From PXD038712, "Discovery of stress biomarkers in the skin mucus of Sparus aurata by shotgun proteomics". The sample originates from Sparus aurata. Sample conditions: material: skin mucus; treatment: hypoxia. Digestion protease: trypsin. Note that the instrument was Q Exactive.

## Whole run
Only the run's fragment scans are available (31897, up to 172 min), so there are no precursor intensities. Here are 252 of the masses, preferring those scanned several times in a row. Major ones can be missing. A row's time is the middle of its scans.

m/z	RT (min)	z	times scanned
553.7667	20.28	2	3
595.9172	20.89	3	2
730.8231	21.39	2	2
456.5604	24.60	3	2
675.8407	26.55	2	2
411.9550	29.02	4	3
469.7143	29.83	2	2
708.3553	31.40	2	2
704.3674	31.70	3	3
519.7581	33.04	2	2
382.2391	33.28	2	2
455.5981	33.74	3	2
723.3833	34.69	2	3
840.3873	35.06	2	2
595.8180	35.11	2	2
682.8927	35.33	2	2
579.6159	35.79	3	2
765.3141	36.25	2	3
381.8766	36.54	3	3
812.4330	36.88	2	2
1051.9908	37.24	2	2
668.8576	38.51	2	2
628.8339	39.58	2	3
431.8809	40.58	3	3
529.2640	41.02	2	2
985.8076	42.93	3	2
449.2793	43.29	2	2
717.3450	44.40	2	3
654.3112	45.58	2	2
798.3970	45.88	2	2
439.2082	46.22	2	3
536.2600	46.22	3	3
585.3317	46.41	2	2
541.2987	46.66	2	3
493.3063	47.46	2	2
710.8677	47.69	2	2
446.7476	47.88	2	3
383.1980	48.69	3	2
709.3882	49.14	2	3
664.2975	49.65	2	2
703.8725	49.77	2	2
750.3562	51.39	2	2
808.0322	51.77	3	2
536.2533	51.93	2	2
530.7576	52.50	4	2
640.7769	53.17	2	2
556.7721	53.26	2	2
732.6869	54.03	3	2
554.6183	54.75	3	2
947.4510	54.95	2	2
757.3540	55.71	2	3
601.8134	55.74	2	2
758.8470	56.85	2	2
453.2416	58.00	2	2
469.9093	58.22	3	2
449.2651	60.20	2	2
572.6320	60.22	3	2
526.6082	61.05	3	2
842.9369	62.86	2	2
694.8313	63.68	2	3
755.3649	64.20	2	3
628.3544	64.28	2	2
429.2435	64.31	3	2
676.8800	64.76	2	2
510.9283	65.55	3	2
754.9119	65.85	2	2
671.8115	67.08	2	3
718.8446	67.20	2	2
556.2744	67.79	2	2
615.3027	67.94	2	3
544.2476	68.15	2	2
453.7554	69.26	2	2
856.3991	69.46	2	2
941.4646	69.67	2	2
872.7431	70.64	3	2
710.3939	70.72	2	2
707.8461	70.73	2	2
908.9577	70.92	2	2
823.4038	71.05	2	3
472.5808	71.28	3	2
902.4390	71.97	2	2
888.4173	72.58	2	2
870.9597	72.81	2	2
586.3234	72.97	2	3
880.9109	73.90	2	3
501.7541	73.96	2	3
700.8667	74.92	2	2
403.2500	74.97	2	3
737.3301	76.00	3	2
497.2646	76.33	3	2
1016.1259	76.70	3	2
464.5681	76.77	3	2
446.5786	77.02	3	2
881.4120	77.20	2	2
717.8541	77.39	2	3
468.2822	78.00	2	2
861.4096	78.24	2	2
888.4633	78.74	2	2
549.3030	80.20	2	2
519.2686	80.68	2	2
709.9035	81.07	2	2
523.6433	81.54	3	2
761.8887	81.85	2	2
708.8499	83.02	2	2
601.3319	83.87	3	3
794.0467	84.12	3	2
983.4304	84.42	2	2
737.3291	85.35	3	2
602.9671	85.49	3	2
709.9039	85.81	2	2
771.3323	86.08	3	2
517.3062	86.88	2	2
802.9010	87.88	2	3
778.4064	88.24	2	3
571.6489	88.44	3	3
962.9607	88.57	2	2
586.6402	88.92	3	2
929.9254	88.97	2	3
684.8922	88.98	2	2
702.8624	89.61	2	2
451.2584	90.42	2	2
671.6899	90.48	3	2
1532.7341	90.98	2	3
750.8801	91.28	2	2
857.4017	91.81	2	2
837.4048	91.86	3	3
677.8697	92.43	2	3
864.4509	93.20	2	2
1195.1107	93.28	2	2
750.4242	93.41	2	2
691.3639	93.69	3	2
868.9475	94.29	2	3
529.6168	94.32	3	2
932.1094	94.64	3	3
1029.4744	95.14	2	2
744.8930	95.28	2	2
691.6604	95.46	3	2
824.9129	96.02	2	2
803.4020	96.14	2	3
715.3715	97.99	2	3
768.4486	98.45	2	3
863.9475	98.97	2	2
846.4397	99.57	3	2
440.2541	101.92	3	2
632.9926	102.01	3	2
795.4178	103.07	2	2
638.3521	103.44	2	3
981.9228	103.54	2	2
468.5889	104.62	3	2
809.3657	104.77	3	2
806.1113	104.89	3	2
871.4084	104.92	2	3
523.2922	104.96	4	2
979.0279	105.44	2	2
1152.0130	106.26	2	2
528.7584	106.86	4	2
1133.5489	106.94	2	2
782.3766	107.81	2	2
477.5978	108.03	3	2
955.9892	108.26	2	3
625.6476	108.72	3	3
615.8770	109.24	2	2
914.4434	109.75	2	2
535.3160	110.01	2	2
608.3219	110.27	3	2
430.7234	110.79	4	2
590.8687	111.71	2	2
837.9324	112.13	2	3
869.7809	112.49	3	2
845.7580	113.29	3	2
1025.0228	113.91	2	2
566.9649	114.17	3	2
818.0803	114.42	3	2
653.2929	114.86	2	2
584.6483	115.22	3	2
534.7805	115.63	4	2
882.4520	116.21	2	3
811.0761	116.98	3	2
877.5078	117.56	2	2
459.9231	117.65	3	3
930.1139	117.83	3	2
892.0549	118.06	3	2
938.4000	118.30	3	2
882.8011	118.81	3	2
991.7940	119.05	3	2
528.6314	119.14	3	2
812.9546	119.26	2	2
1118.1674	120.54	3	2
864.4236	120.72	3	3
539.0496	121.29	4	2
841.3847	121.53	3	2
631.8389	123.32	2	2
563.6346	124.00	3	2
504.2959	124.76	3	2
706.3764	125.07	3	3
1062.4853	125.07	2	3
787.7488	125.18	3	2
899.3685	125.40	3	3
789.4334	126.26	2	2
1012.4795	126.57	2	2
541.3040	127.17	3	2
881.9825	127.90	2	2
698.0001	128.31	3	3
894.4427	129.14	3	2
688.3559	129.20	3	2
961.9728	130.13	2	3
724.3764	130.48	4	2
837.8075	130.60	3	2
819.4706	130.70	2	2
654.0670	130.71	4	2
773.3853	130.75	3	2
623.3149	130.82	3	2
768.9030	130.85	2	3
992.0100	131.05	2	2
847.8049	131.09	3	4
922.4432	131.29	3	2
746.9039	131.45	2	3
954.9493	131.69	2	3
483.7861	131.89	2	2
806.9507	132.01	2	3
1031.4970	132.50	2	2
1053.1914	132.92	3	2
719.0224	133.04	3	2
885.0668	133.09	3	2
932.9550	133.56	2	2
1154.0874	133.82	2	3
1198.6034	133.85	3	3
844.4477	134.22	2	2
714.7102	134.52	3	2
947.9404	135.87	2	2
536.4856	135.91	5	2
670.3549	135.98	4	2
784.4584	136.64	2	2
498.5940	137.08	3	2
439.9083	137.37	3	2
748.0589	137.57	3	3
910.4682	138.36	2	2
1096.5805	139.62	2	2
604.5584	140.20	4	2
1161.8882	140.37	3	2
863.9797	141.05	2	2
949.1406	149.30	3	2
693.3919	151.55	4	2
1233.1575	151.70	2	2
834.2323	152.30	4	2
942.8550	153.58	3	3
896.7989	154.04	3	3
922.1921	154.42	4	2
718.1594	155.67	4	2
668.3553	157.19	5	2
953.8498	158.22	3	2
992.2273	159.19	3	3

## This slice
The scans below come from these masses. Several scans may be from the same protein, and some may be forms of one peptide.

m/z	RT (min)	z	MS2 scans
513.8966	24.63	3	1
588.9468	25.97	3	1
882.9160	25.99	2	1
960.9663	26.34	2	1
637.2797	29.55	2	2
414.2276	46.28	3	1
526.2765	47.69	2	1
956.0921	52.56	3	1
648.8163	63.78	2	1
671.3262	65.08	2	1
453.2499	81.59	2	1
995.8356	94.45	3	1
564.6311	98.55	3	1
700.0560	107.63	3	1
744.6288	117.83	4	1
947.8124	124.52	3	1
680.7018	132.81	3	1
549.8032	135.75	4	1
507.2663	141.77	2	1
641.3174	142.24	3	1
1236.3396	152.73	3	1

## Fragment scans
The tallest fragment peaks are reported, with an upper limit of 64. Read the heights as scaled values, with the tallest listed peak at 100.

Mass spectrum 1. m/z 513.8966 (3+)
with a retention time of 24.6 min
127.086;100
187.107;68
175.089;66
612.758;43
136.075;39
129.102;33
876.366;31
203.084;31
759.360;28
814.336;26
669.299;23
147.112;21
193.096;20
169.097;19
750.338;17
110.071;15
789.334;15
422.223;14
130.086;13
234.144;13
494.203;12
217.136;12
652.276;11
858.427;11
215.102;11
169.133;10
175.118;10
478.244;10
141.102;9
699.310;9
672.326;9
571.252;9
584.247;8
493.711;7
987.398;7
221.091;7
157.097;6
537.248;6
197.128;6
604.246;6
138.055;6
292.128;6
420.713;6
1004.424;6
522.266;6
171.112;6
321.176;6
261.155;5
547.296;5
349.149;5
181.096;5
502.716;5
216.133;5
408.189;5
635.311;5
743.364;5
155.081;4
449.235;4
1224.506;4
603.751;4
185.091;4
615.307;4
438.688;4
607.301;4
Candidates, best first:
1) AMIGYQSHDDTSSK [0.99]
Protein: Eukaryotic translation initiation factor 4E family member 1c (eif4e1c, A0A671YPX2)
Assignments: 175.089 (a2); 612.758 (y11++); 136.075 (imm Y); 129.102 (y1-H2O); 876.366 (y8); 203.084 (b2); 669.299 (y12++); 147.112 (y1); 193.096 (internal GY-CO); 110.071 (imm H); 789.334 (y7); 422.223 (y4); 130.086 (y1-NH3); 234.144 (y2); 494.203 (y9-NH3++); 652.276 (y6); 584.247 (y10++); 987.398 (y9-NH3); 221.091 (internal GY); 537.248 (y5); 604.246 (y11-NH3++); 292.128 (internal YQ); 1004.424 (y9); 171.112 (internal IG); 321.176 (y3); 349.149 (internal GYQ); 502.716 (y9++); 216.133 (y2-H2O); 1224.506 (y11); 603.751 (y11-H2O++); 438.688 (y8++)
Probable second peptide in the scan: DVDGAYM[+15.9949]NK [z=2] - 215.102 (b2); 261.155 (y2); 408.189 (y3); 571.252 (y4); 699.310 (y6); 814.336 (y7)

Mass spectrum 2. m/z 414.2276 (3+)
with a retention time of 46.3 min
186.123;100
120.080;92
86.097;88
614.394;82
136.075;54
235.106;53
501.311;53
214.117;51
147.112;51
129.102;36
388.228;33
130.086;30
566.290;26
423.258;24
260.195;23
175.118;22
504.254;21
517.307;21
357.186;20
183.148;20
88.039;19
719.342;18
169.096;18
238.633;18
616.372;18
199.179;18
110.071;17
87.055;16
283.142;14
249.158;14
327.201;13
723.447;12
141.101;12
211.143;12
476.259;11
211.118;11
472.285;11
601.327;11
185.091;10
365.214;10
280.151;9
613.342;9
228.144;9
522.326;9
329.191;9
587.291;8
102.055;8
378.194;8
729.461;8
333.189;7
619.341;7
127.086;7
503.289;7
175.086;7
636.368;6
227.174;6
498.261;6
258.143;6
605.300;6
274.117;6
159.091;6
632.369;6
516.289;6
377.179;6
Candidates, best first:
1) AREFTNVYIK [0.99]
Protein: Polyadenylate-binding protein (pabpc1a, A0A671V875)
Assignments: 120.080 (imm F); 86.097 (imm L/I); 136.075 (imm Y); 147.112 (y1); 129.102 (y1-H2O); 130.086 (y1-NH3); 423.258 (y3); 260.195 (y2); 504.254 (b4); 357.186 (b3); 719.342 (b6); 87.055 (imm N); 476.259 (a4); 211.118 (b2-NH3); 228.144 (b2); 522.326 (y4); 329.191 (a3); 587.291 (b5-H2O); 102.055 (imm E); 619.341 (y5-NH3); 636.368 (y5); 498.261 (y8-H2O++); 605.300 (b5); 377.179 (internal NVY)

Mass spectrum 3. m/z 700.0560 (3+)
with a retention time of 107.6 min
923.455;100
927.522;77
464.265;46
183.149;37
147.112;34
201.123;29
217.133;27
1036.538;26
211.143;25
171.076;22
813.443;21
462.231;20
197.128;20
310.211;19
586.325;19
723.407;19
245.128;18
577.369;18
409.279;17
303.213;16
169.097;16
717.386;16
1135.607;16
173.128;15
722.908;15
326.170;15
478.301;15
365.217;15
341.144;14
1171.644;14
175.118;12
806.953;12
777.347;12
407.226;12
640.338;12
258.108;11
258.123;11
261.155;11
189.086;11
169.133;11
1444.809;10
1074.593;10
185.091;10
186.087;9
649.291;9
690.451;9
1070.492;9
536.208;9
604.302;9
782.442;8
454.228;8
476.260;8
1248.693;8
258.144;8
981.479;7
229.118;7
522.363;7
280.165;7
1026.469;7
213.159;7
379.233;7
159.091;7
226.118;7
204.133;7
Candidates, best first:
1) TSSPLPAPVLVIPADHDLQK [0.90]
Protein: Thymidine kinase 2 (TK2, A0A671VBL6)
Assignments: 923.455 (y8); 147.112 (y1); 1036.538 (y9); 171.076 (b2-H2O); 462.231 (y8++); 310.211 (internal PVL); 723.407 (y13++ isotope); 577.369 (internal PAPVLV); 409.279 (internal PVLV); 1135.607 (y10); 722.908 (y13++); 478.301 (internal PAPVL); 365.217 (internal PAPV); 806.953 (y15++); 640.338 (y5); 258.108 (b3-H2O); 189.086 (b2); 1444.809 (y13); 649.291 (internal PADHDL); 536.208 (internal PADHD); 1248.693 (y11); 258.144 (y2-NH3); 522.363 (internal PVLVI); 379.233 (internal PLPA)

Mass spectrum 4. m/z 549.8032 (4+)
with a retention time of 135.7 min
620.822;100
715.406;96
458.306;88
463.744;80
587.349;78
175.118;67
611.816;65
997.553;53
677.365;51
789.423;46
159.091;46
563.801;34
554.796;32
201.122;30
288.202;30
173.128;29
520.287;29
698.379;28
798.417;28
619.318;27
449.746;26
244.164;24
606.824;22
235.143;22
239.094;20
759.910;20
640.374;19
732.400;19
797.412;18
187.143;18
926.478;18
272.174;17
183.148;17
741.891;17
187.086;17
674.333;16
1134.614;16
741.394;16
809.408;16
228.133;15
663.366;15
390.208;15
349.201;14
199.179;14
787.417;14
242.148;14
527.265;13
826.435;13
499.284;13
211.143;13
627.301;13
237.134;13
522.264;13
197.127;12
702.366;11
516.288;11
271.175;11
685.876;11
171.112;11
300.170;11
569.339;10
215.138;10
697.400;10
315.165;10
Candidates, best first:
1) RYLDALGHLSNLQQEGLIR [0.99]
Protein: Aldo-keto reductase family 1 member B7-like (LOC115585596, A0A671VUF3)
Assignments: 620.822 (b11++); 715.406 (y6); 458.306 (y4); 463.744 (b8++); 587.349 (y5); 175.118 (y1); 611.816 (b11-H2O++); 677.365 (b12++); 789.423 (b7); 563.801 (b10++); 554.796 (b10-H2O++); 201.122 (internal LS); 288.202 (y2); 173.128 (internal LS-CO); 520.287 (b9++); 698.379 (y6-NH3); 619.318 (b5); 732.400 (b6); 926.478 (b8); 741.891 (b13++ isotope); 741.394 (b13++); 228.133 (internal NL); 349.201 (y6-H2O++); 242.148 (internal LQ); 826.435 (y7-NH3); 271.175 (y2-NH3); 171.112 (internal LG); 569.339 (y5-H2O); 697.400 (y6-H2O); 315.165 (internal LSN)

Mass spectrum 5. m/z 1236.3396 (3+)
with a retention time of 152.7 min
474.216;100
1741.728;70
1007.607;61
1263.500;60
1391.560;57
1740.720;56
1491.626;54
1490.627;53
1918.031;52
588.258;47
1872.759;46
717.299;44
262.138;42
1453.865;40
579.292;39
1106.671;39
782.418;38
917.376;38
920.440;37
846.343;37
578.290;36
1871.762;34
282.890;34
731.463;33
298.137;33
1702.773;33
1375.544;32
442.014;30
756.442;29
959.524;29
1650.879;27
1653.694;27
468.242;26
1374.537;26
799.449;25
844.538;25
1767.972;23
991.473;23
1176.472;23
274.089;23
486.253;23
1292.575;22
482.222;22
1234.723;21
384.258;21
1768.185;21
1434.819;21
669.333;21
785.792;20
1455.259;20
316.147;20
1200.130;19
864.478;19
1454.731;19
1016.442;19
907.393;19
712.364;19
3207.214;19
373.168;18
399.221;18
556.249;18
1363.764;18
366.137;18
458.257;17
Candidates, best first:
1) LLRLGGGMPGLGQGPPTDAPAVDTAEQVYISSLALLK isolated at M+1 [0.90]
Protein: 26S proteasome non-ATPase regulatory subunit 14 (PSMD14, A0A671XQ07)
Assignments: 1007.607 (y9); 1918.031 (y18); 1106.671 (y10); 731.463 (y7); 959.524 (y18++); 1650.879 (y15); 844.538 (y8); 1234.723 (y11); 1434.819 (y13); 1200.130 (y23++); 1454.731 (y29++); 1363.764 (y12)

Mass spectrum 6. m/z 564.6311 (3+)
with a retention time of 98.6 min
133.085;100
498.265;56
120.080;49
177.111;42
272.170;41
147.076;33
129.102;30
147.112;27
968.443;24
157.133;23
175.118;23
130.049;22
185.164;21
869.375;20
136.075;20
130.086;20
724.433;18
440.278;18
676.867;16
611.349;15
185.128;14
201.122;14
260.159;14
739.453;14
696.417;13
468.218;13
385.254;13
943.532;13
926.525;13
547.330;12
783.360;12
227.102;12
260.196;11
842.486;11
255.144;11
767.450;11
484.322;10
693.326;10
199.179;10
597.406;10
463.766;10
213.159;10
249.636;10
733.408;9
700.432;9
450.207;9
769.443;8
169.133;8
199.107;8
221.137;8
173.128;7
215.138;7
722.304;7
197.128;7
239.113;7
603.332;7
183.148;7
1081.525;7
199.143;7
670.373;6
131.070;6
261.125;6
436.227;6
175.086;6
Candidates, best first:
1) SPIHGDDFVILPEPR [0.99]
Protein: Vacuolar protein sorting 13 homolog C (VPS13C, A0A671VVB0)
Assignments: 498.265 (y4); 120.080 (imm F); 272.170 (y2); 968.443 (b9); 175.118 (y1); 869.375 (b8); 724.433 (y6); 611.349 (y5); 255.144 (y2-NH3); 249.636 (y4++); 722.304 (b7); 1081.525 (b10)

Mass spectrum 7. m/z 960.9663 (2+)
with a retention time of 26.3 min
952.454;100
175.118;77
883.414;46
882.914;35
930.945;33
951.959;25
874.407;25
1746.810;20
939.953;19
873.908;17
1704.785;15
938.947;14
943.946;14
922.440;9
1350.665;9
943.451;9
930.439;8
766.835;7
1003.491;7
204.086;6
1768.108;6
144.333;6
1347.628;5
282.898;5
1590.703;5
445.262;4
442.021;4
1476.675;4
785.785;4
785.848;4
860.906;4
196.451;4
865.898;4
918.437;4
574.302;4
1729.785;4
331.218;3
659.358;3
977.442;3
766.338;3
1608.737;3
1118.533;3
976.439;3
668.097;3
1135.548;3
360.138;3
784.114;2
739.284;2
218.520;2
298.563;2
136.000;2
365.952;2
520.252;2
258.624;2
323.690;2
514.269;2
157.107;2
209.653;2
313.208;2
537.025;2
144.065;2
Candidates, best first:
1) RFQNINTENTEENRR [0.99]
Protein: Fructose-bisphosphate aldolase (ALDOA, A0A671VEZ0)
Assignments: 952.454 (p-NH3++); 175.118 (y1); 883.414 (y14++ isotope); 882.914 (y14++); 951.959 (p-H2O++); 874.407 (y14-NH3++); 1746.810 (b14); 873.908 (b14++); 1003.491 (b8); 1347.628 (b11); 1590.703 (b13); 445.262 (y3); 1476.675 (b12); 918.437 (y7); 574.302 (y4); 1729.785 (b14-NH3); 331.218 (y2); 659.358 (b5); 360.138 (internal TEE); 157.107 (y1-H2O); 313.208 (y2-H2O)

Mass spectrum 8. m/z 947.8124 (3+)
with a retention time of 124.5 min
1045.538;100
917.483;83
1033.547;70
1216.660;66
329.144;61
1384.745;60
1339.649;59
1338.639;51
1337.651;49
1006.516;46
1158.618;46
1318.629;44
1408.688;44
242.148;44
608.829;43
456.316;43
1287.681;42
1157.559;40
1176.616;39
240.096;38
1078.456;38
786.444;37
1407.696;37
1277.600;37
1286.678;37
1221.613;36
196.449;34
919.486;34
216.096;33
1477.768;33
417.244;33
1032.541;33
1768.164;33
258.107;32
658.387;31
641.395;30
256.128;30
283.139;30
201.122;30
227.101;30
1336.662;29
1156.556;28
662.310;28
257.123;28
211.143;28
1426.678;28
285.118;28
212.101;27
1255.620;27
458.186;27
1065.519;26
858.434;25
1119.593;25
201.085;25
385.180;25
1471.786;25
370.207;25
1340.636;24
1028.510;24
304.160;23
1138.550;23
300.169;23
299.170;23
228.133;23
Candidates, best first:
1) AAGGQINSSGPSASQLQQLQMQLQLER isolated at M+1 [0.60]
2) AAGGQIN[+0.9840]SSGPSASQLQQLQMQLQLER [0.20]
The extra dalton could be deamidation or an isotope peak.
Protein: E3 ubiquitin-protein ligase KCMF1 (KCMF1, A0A671ULB7), if the peptide is right
Assignments, assuming the first: 1045.538 (y8); 917.483 (y7); 329.144 (internal SSGP); 1158.618 (y9); 1408.688 (b16-H2O); 1287.681 (y10 isotope); 786.444 (y6); 1286.678 (y10); 417.244 (y3); 658.387 (y5); 256.128 (internal PSA); 257.123 (b4); 1426.678 (b16); 385.180 (b5); 370.207 (internal QLQ); 1028.510 (y8-NH3); 304.160 (y2); 299.170 (internal GQI)

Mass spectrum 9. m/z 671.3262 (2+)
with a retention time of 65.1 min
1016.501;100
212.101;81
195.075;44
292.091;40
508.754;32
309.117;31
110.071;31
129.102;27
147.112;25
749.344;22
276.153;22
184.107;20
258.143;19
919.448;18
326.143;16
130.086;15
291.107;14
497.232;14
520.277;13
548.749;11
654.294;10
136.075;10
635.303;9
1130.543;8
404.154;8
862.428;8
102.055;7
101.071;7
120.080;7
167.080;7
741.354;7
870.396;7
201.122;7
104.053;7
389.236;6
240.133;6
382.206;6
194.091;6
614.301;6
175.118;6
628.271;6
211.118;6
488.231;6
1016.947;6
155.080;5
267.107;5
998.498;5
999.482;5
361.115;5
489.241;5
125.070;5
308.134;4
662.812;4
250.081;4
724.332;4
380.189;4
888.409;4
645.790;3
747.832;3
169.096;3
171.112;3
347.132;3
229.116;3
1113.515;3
Candidates, best first:
1) NPNPGLNDMLEK [0.99]
Protein: Chloride intracellular channel protein 2 (CLIC3, A0A671W8S0)
Assignments: 1016.501 (y9); 212.101 (b2); 195.075 (b2-NH3); 508.754 (y9++); 309.117 (b3-NH3); 129.102 (y1-H2O); 147.112 (y1); 749.344 (y6); 276.153 (y2); 184.107 (a2); 258.143 (y2-H2O); 919.448 (y8); 326.143 (b3); 130.086 (y1-NH3); 497.232 (internal PGLND); 520.277 (y4); 635.303 (y5); 1130.543 (y10); 862.428 (y7); 102.055 (imm E); 104.053 (imm M); 389.236 (y3); 382.206 (internal NPGL); 194.091 (b2-H2O); 614.301 (y11++); 628.271 (internal PGLNDM); 155.080 (internal PG); 998.498 (y9-H2O); 999.482 (y9-NH3); 361.115 (internal NDM); 308.134 (b3-H2O); 662.812 (p-NH3++); 171.112 (internal GL); 1113.515 (y10-NH3)

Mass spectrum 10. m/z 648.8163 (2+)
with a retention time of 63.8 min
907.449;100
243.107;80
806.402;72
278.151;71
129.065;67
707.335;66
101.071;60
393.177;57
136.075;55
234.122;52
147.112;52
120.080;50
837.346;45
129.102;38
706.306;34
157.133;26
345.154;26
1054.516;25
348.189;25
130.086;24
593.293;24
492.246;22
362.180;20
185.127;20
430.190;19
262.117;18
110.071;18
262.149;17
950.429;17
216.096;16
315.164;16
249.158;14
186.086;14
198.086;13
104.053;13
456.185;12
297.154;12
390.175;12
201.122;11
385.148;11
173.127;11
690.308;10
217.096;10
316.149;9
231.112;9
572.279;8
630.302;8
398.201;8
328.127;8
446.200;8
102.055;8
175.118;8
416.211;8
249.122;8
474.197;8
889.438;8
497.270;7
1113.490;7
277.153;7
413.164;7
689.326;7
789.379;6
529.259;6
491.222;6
Candidates, best first:
1) GANFTVNTVDMK [0.99]
Protein: Chloride intracellular channel protein 2 (CLIC3, A0A671W8S0)
Assignments: 907.449 (y8); 243.107 (b3); 806.402 (y7); 278.151 (y2); 129.065 (b2); 707.335 (y6); 101.071 (a2); 393.177 (y3); 234.122 (internal NF-CO); 147.112 (y1); 120.080 (imm F); 129.102 (y1-H2O); 1054.516 (y9); 348.189 (internal FTV); 130.086 (y1-NH3); 593.293 (y5); 492.246 (y4); 362.180 (a4); 430.190 (internal NTVD); 262.117 (internal NF); 216.096 (internal NT); 315.164 (internal TVN); 186.086 (internal AN); 198.086 (internal NT-H2O); 104.053 (imm M); 297.154 (internal TVN-H2O); 390.175 (b4); 201.122 (internal TV); 173.127 (internal TV-CO); 690.308 (y6-NH3); 316.149 (internal TVD); 231.112 (internal FT-H2O); 572.279 (b6-H2O); 416.211 (internal TVNT); 249.122 (internal FT); 474.197 (b5-NH3); 889.438 (y8-H2O); 689.326 (y6-H2O); 789.379 (y7-NH3); 491.222 (b5)

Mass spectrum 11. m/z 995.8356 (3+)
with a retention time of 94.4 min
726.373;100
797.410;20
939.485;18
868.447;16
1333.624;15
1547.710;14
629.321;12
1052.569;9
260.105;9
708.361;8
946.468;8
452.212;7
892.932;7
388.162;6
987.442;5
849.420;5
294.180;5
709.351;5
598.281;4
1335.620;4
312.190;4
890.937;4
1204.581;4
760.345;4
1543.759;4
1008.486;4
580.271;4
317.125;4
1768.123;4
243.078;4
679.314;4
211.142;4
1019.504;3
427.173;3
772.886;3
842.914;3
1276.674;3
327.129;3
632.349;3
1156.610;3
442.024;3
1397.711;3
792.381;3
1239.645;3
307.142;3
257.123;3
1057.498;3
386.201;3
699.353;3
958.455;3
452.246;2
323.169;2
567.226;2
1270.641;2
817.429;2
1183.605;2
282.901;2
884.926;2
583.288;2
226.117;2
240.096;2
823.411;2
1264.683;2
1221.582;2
Candidates, best first:
1) MQQPAVHVQGQEPLTASMLAAAPPQEQK [0.99]
Protein: Polyadenylate-binding protein (pabpc1a, A0A671V875)
Assignments: 726.373 (y6); 797.410 (y7); 939.485 (y9); 868.447 (y8); 1333.624 (b12); 629.321 (y5); 1052.569 (y10); 260.105 (b2); 708.361 (y6-H2O); 946.468 (y18-H2O++); 452.212 (internal PPQE); 892.932 (b17-H2O++); 388.162 (b3); 849.420 (b16-H2O++); 294.180 (internal PLT-H2O); 709.351 (y6-NH3); 312.190 (internal PLT); 1204.581 (b11); 1543.759 (b14); 580.271 (internal PPQEQ); 243.078 (b2-NH3); 211.142 (internal PL); 1019.504 (b9); 632.349 (internal PAVHVQ); 792.381 (b7); 257.123 (internal QQ); 386.201 (y3-H2O); 958.455 (b18-H2O++); 323.169 (internal PPQ); 1270.641 (y12); 1183.605 (y11); 226.117 (internal QP)

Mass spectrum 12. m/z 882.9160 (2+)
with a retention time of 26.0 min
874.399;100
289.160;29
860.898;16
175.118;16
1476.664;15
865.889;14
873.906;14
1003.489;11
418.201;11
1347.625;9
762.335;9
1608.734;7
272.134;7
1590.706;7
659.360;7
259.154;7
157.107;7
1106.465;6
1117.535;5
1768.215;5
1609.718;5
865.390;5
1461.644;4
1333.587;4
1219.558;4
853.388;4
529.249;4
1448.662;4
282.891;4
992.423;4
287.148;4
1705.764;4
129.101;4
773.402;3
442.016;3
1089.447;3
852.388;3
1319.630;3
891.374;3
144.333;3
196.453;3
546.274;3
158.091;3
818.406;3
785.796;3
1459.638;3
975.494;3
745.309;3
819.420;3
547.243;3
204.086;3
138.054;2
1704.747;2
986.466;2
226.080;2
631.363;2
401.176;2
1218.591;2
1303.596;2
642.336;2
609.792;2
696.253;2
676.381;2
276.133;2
Relative to scan 7, this peptide measures about 156.10 Da lighter. The peaks in common include scan 7's b5, b8, b11, b12, b13 and y1. Moved by the same mass: that scan's y3 to 289.160 (y2 here), y4 to 418.201 (y3 here), y7 to 762.335 (y6 here).
Candidates, best first:
1) RFQNINTENTEENR [0.99]
Protein: Fructose-bisphosphate aldolase (ALDOA, A0A671VEZ0)
Assignments: 874.399 (p-NH3++); 289.160 (y2); 175.118 (y1); 1476.664 (b12); 873.906 (p-H2O++); 1003.489 (b8); 418.201 (y3); 1347.625 (b11); 762.335 (y6); 1608.734 (y13); 272.134 (y2-NH3); 1590.706 (b13); 659.360 (b5); 157.107 (y1-H2O); 1106.465 (y9); 1117.535 (b9); 1461.644 (y12); 1333.587 (y11); 1219.558 (y10); 529.249 (b4-NH3); 1448.662 (a12); 992.423 (y8); 287.148 (b2-NH3); 773.402 (b6); 1089.447 (y9-NH3); 1319.630 (a11); 891.374 (y7); 546.274 (b4); 158.091 (y1-NH3); 1459.638 (b12-NH3); 975.494 (a8); 745.309 (y6-NH3); 547.243 (y4); 986.466 (b8-NH3); 631.363 (a5); 401.176 (y3-NH3); 1218.591 (b10); 642.336 (b5-NH3); 609.792 (b10++); 276.133 (internal FQ)

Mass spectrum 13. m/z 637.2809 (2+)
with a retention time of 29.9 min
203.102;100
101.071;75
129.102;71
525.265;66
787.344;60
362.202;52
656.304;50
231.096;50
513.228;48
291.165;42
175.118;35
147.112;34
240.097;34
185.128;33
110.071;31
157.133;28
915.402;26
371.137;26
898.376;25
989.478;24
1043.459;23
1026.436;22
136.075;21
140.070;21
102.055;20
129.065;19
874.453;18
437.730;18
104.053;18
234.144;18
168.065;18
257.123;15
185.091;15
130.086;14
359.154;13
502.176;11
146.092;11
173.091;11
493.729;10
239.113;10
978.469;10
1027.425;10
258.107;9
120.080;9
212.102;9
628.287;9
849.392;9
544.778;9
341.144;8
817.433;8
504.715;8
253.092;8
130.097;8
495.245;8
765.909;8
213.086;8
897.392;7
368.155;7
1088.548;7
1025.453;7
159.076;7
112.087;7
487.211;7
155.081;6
Candidates, best first:
1) TEQQMMYAGSK [0.99]
Protein: Glia maturation factor (gmfg, A0A671UPP9)
Assignments: 203.102 (a2); 101.071 (imm Q); 129.102 (y1-H2O); 525.265 (y5); 787.344 (y7); 362.202 (y4); 656.304 (y6); 231.096 (b2); 513.228 (y9-H2O++); 291.165 (y3); 147.112 (y1); 240.097 (internal EQ-H2O); 915.402 (y8); 898.376 (y8-NH3); 1043.459 (y9); 1026.436 (y9-NH3); 136.075 (imm Y); 102.055 (imm E); 129.065 (internal AG); 104.053 (imm M); 234.144 (y2); 257.123 (internal QQ); 130.086 (y1-NH3); 359.154 (b3); 258.107 (internal EQ); 341.144 (b3-H2O); 213.086 (b2-H2O); 897.392 (y8-H2O); 1025.453 (y9-H2O); 487.211 (b4)

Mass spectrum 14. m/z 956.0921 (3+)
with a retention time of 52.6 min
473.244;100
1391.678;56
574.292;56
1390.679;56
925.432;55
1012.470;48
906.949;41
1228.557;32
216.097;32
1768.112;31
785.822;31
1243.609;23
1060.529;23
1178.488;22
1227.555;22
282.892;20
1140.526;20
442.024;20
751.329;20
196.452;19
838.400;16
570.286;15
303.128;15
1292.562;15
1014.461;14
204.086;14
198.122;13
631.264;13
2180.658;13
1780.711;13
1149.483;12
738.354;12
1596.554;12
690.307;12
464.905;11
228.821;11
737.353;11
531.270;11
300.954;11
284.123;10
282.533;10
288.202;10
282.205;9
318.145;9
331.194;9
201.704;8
Candidates, best first:
1) TNMHFTSGSTGGLSSSSSQSSTYTPSNR [0.90]
Protein: E3 ubiquitin-protein ligase KCMF1 (KCMF1, A0A671ULB7)
Assignments: 473.244 (y4); 574.292 (y5); 925.432 (y8); 1012.470 (y9); 1228.557 (y11 isotope); 216.097 (b2); 1178.488 (b12); 1227.555 (y11); 1140.526 (y10); 838.400 (y7); 303.128 (internal SSQ); 631.264 (b5); 737.353 (y6)

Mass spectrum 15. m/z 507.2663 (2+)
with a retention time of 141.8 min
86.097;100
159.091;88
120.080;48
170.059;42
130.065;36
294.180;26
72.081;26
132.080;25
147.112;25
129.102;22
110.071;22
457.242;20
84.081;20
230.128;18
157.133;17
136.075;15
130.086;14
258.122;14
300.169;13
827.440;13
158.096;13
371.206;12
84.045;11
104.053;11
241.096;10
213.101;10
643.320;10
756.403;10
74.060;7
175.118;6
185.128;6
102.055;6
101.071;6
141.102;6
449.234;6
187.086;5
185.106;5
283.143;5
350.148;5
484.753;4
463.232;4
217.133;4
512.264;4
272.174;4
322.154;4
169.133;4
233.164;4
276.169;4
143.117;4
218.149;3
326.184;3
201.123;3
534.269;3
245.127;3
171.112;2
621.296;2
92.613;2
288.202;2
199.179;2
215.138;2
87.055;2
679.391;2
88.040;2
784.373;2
Candidates, best first:
1) WALWYFK [0.99]
Protein: Eukaryotic translation initiation factor 4E family member 1c (eif4e1c, A0A671YPX2)
Assignments: 86.097 (imm L/I); 159.091 (imm W); 120.080 (imm F); 294.180 (y2); 147.112 (y1); 129.102 (y1-H2O); 457.242 (y3); 84.081 (imm K-NH3); 230.128 (a2); 157.133 (internal AL-CO); 136.075 (imm Y); 130.086 (y1-NH3); 258.122 (b2); 300.169 (internal LW); 827.440 (y6); 371.206 (b3); 643.320 (y4); 756.403 (y5); 185.128 (internal AL); 350.148 (internal WY); 463.232 (internal LWY); 272.174 (internal LW-CO); 322.154 (internal WY-CO); 276.169 (y2-H2O); 534.269 (internal ALWY)

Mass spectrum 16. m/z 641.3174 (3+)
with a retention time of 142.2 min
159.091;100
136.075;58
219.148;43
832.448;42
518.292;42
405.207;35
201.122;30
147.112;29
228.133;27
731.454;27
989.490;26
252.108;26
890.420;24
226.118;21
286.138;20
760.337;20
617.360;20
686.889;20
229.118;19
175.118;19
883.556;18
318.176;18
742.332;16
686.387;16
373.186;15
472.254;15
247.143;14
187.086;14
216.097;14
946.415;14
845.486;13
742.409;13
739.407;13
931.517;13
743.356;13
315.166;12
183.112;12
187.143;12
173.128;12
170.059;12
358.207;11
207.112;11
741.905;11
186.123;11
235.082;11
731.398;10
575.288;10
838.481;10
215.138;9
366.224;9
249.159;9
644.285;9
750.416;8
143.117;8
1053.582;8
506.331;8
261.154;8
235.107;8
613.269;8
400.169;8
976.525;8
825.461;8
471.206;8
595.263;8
Candidates, best first:
1) NHPYTFWMNPQFVIK [0.99]
Protein: a variant or close relative of calpain-2 (U5YQL7)
Assignments: 159.091 (imm W); 136.075 (imm Y); 147.112 (y1); 252.108 (b2); 760.337 (b6); 617.360 (y5-NH3); 742.332 (b6-H2O); 373.186 (internal PQF); 472.254 (internal PQFV); 946.415 (b7); 845.486 (y7); 235.082 (b2-NH3); 366.224 (y6++); 506.331 (y4); 613.269 (b5); 976.525 (y8); 595.263 (b5-H2O)

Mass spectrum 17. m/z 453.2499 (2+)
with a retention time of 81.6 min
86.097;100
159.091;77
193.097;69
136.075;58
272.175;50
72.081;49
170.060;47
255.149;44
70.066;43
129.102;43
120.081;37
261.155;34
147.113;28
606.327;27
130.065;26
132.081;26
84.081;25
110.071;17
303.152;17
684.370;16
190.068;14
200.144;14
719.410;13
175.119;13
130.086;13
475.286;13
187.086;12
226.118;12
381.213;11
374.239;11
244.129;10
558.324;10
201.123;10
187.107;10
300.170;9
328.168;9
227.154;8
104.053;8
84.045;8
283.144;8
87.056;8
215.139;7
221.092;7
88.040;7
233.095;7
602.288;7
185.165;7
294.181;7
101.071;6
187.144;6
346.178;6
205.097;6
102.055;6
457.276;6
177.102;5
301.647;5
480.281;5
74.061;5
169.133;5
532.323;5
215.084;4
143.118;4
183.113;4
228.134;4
Candidates, best first:
1) WLMTLNK [0.99]
Protein: Eukaryotic translation initiation factor 4E family member 1c (eif4e1c, A0A671YPX2)
Assignments: 86.097 (imm L/I); 159.091 (imm W); 272.175 (a2); 129.102 (y1-H2O); 261.155 (y2); 147.113 (y1); 606.327 (y5); 84.081 (imm K-NH3); 719.410 (y6); 130.086 (y1-NH3); 475.286 (y4); 374.239 (y3); 244.129 (y2-NH3); 300.170 (b2); 328.168 (internal LMT-H2O); 104.053 (imm M); 87.056 (imm N); 346.178 (internal LMT); 457.276 (y4-H2O); 74.061 (imm T)

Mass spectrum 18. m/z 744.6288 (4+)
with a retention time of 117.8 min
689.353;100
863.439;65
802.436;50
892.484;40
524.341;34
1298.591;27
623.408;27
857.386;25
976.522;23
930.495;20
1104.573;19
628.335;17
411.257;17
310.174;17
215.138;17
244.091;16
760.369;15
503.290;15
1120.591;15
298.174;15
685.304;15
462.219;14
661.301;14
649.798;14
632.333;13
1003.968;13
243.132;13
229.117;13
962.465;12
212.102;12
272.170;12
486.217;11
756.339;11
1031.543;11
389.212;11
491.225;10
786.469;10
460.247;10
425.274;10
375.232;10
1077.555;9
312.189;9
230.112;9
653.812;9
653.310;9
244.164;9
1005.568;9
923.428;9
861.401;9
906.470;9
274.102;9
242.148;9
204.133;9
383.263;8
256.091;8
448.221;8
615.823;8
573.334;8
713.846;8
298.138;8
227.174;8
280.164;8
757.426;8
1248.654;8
Candidates, best first:
1) ALSDHHVYLEGTLLKPNMVTAGHSC[+57.0215]PK [0.90]
Protein: Fructose-bisphosphate aldolase (ALDOA, A0A671VEZ0)
Assignments: 1298.591 (y12); 857.386 (y8); 760.369 (b7); 685.304 (y6); 462.219 (b8++); 661.301 (b6); 649.798 (y12++); 756.339 (y7); 491.225 (y4); 653.812 (b12-H2O++ isotope); 653.310 (b12-H2O++); 244.164 (y2); 923.428 (b8); 713.846 (y13++)
Probable second peptide in the scan: VPTLIVYGDQDTQLGEQSLR [z=3] - 298.174 (b3); 375.232 (y3); 411.257 (b4); 503.290 (y4); 524.341 (b5); 623.408 (b6); 632.333 (y5); 689.353 (y6); 786.469 (b7); 802.436 (y7); 930.495 (y8); 1031.543 (y9)

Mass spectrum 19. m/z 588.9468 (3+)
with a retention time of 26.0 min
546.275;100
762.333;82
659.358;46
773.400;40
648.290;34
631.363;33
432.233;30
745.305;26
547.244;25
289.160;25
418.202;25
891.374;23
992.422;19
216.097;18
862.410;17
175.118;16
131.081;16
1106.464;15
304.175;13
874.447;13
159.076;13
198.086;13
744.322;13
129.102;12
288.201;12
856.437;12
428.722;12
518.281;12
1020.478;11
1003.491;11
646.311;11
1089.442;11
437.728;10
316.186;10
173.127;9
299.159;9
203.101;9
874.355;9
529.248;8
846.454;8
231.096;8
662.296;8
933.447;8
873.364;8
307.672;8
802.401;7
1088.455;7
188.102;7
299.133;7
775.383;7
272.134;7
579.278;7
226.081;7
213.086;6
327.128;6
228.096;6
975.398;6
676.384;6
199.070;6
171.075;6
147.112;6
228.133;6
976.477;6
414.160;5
Same neutral mass as scan 12, at another charge and at about the same time. Recurring here: scan 12's y1, y2, y3, y4, y6, y7, y8 and y9.
Candidates, best first:
1) RFQNINTENTEENR [0.99]
Protein: Fructose-bisphosphate aldolase (ALDOA, A0A671VEZ0)
Assignments: 546.275 (b4); 762.333 (y6); 659.358 (b5); 773.400 (b6); 648.290 (y5); 631.363 (a5); 432.233 (b3); 745.305 (y6-NH3); 547.244 (y4); 289.160 (y2); 418.202 (y3); 891.374 (y7); 992.422 (y8); 216.097 (internal NT); 175.118 (y1); 1106.464 (y9); 304.175 (b2); 874.447 (b7); 198.086 (internal NT-H2O); 744.322 (y6-H2O); 856.437 (b7-H2O); 428.722 (b7-H2O++); 518.281 (a4); 1003.491 (b8); 1089.442 (y9-NH3); 437.728 (b7++); 203.101 (internal TE-CO); 874.355 (y7-NH3); 529.248 (b4-NH3); 846.454 (a7); 231.096 (internal TE); 873.364 (y7-H2O); 1088.455 (y9-H2O); 188.102 (internal NT-CO); 272.134 (y2-NH3); 213.086 (internal TE-H2O); 975.398 (y8-NH3); 228.133 (internal NI)

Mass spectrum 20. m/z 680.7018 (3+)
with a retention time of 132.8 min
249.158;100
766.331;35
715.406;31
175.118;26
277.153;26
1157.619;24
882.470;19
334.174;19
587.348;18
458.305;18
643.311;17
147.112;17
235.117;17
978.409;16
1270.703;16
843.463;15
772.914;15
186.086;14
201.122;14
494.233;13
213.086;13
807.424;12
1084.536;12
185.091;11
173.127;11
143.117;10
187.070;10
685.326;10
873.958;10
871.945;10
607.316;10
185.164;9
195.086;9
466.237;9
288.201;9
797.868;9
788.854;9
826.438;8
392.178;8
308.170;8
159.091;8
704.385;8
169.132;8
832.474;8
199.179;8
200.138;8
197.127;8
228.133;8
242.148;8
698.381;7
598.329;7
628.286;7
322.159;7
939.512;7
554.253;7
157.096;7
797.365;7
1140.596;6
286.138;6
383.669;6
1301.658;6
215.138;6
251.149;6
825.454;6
Against scan 4, this peptide measures about 156.10 Da lighter. The peaks in common include scan 4's y1, y2, y4, y5 and y6.
Candidates, best first:
1) YLDALGHLSNLQQEGLIR [0.99]
Protein: Aldo-keto reductase family 1 member B7-like (LOC115585596, A0A671VUF3)
Assignments: 249.158 (a2); 715.406 (y6); 175.118 (y1); 277.153 (b2); 1157.619 (y10); 882.470 (y16++); 587.348 (y5); 458.305 (y4); 1270.703 (y11); 843.463 (y7); 201.122 (internal LS); 1084.536 (b10); 173.127 (internal LS-CO); 187.070 (internal DA); 873.958 (y16-NH3++); 195.086 (internal GH); 288.201 (y2); 826.438 (y7-NH3); 392.178 (b3); 308.170 (internal LGH); 704.385 (y12++); 200.138 (internal NL-CO); 228.133 (internal NL); 242.148 (internal LQ); 698.381 (y6-NH3); 939.512 (y8-NH3); 1140.596 (y10-NH3); 251.149 (internal HL); 825.454 (y7-H2O)

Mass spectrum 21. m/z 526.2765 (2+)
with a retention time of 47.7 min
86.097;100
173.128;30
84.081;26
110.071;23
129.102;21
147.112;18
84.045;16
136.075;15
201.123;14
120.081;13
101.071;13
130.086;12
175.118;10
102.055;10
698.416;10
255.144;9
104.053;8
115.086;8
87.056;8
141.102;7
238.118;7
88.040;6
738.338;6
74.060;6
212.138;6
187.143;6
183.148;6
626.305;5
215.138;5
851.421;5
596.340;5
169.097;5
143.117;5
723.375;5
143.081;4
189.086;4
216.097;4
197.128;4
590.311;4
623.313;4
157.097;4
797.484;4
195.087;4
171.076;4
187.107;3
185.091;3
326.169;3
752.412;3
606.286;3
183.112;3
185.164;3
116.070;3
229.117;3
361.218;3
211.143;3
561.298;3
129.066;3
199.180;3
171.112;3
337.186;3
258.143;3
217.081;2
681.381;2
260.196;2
Candidates, best first:
1) SLLDQGQYK [0.98]
Protein: Probable E3 ubiquitin-protein ligase ARI5 (si:ch211-212k18.15, A0A671V2J0)
Assignments: 86.097 (imm L/I); 173.128 (a2); 84.081 (imm K-NH3); 129.102 (y1-H2O); 147.112 (y1); 84.045 (imm Q-NH3); 136.075 (imm Y); 201.123 (b2); 101.071 (imm Q); 130.086 (y1-NH3); 88.040 (imm D); 738.338 (y6); 851.421 (y7); 623.313 (y5); 606.286 (y5-NH3); 183.112 (b2-H2O)

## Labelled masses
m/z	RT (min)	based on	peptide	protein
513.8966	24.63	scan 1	AMIGYQSHDDTSSK	eif4e1c
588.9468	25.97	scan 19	RFQNINTENTEENR	ALDOA
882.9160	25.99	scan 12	RFQNINTENTEENR	ALDOA
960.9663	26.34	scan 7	RFQNINTENTEENRR	ALDOA
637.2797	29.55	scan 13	TEQQMMYAGSK	gmfg
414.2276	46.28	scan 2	AREFTNVYIK	pabpc1a
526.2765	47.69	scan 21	SLLDQGQYK	si:ch211-212k18.15
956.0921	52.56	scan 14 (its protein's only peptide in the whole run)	TNMHFTSGSTGGLSSSSSQSSTYTPSNR	KCMF1 (rests on one peptide)
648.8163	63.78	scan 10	GANFTVNTVDMK	CLIC3
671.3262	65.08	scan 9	NPNPGLNDMLEK	CLIC3
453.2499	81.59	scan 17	WLMTLNK	eif4e1c
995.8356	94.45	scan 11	MQQPAVHVQGQEPLTASMLAAAPPQEQK	pabpc1a
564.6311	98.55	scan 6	SPIHGDDFVILPEPR	VPS13C
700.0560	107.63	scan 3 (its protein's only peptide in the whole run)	TSSPLPAPVLVIPADHDLQK	TK2 (rests on one peptide)
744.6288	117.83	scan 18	ALSDHHVYLEGTLLKPNMVTAGHSC[+57.0215]PK	ALDOA
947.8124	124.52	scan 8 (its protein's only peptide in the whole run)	AAGGQINSSGPSASQLQQLQMQLQLER isolated at M+1 (uncertain)	KCMF1, if the peptide is right (rests on one peptide)
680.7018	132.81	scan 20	YLDALGHLSNLQQEGLIR	Aldo-keto reductase family 1 member B7-like (A0A671VUF3)
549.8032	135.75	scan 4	RYLDALGHLSNLQQEGLIR	Aldo-keto reductase family 1 member B7-like (A0A671VUF3)
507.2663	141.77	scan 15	WALWYFK	eif4e1c
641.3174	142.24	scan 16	NHPYTFWMNPQFVIK	a variant or close relative of calpain-2 (U5YQL7)
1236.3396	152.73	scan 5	LLRLGGGMPGLGQGPPTDAPAVDTAEQVYISSLALLK isolated at M+1	PSMD14

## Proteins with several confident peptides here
- Scans 1, 15 and 17: 3 peptides of Eukaryotic translation initiation factor 4E family member 1c (eif4e1c, A0A671YPX2). These scans cover residues 36-42, 106-112 and 186-199 of its 210 residues.
- Scans 2 and 11: 2 peptides of Polyadenylate-binding protein (pabpc1a, A0A671V875). These scans cover residues 187-196 and 532-559 of its 635 residues.
- Scans 4 and 20: 2 peptides of Aldo-keto reductase family 1 member B7-like (LOC115585596, A0A671VUF3). These scans cover residues 132-150 of its 343 residues.
- Scans 7, 12, 18 and 19: 3 peptides of Fructose-bisphosphate aldolase (ALDOA, A0A671VEZ0). These scans cover residues 43-57 and 216-242 of its 364 residues.
- Scans 9 and 10: 2 peptides of Chloride intracellular channel protein 2 (CLIC3, A0A671W8S0). These scans cover residues 37-48 and 119-130 of its 243 residues.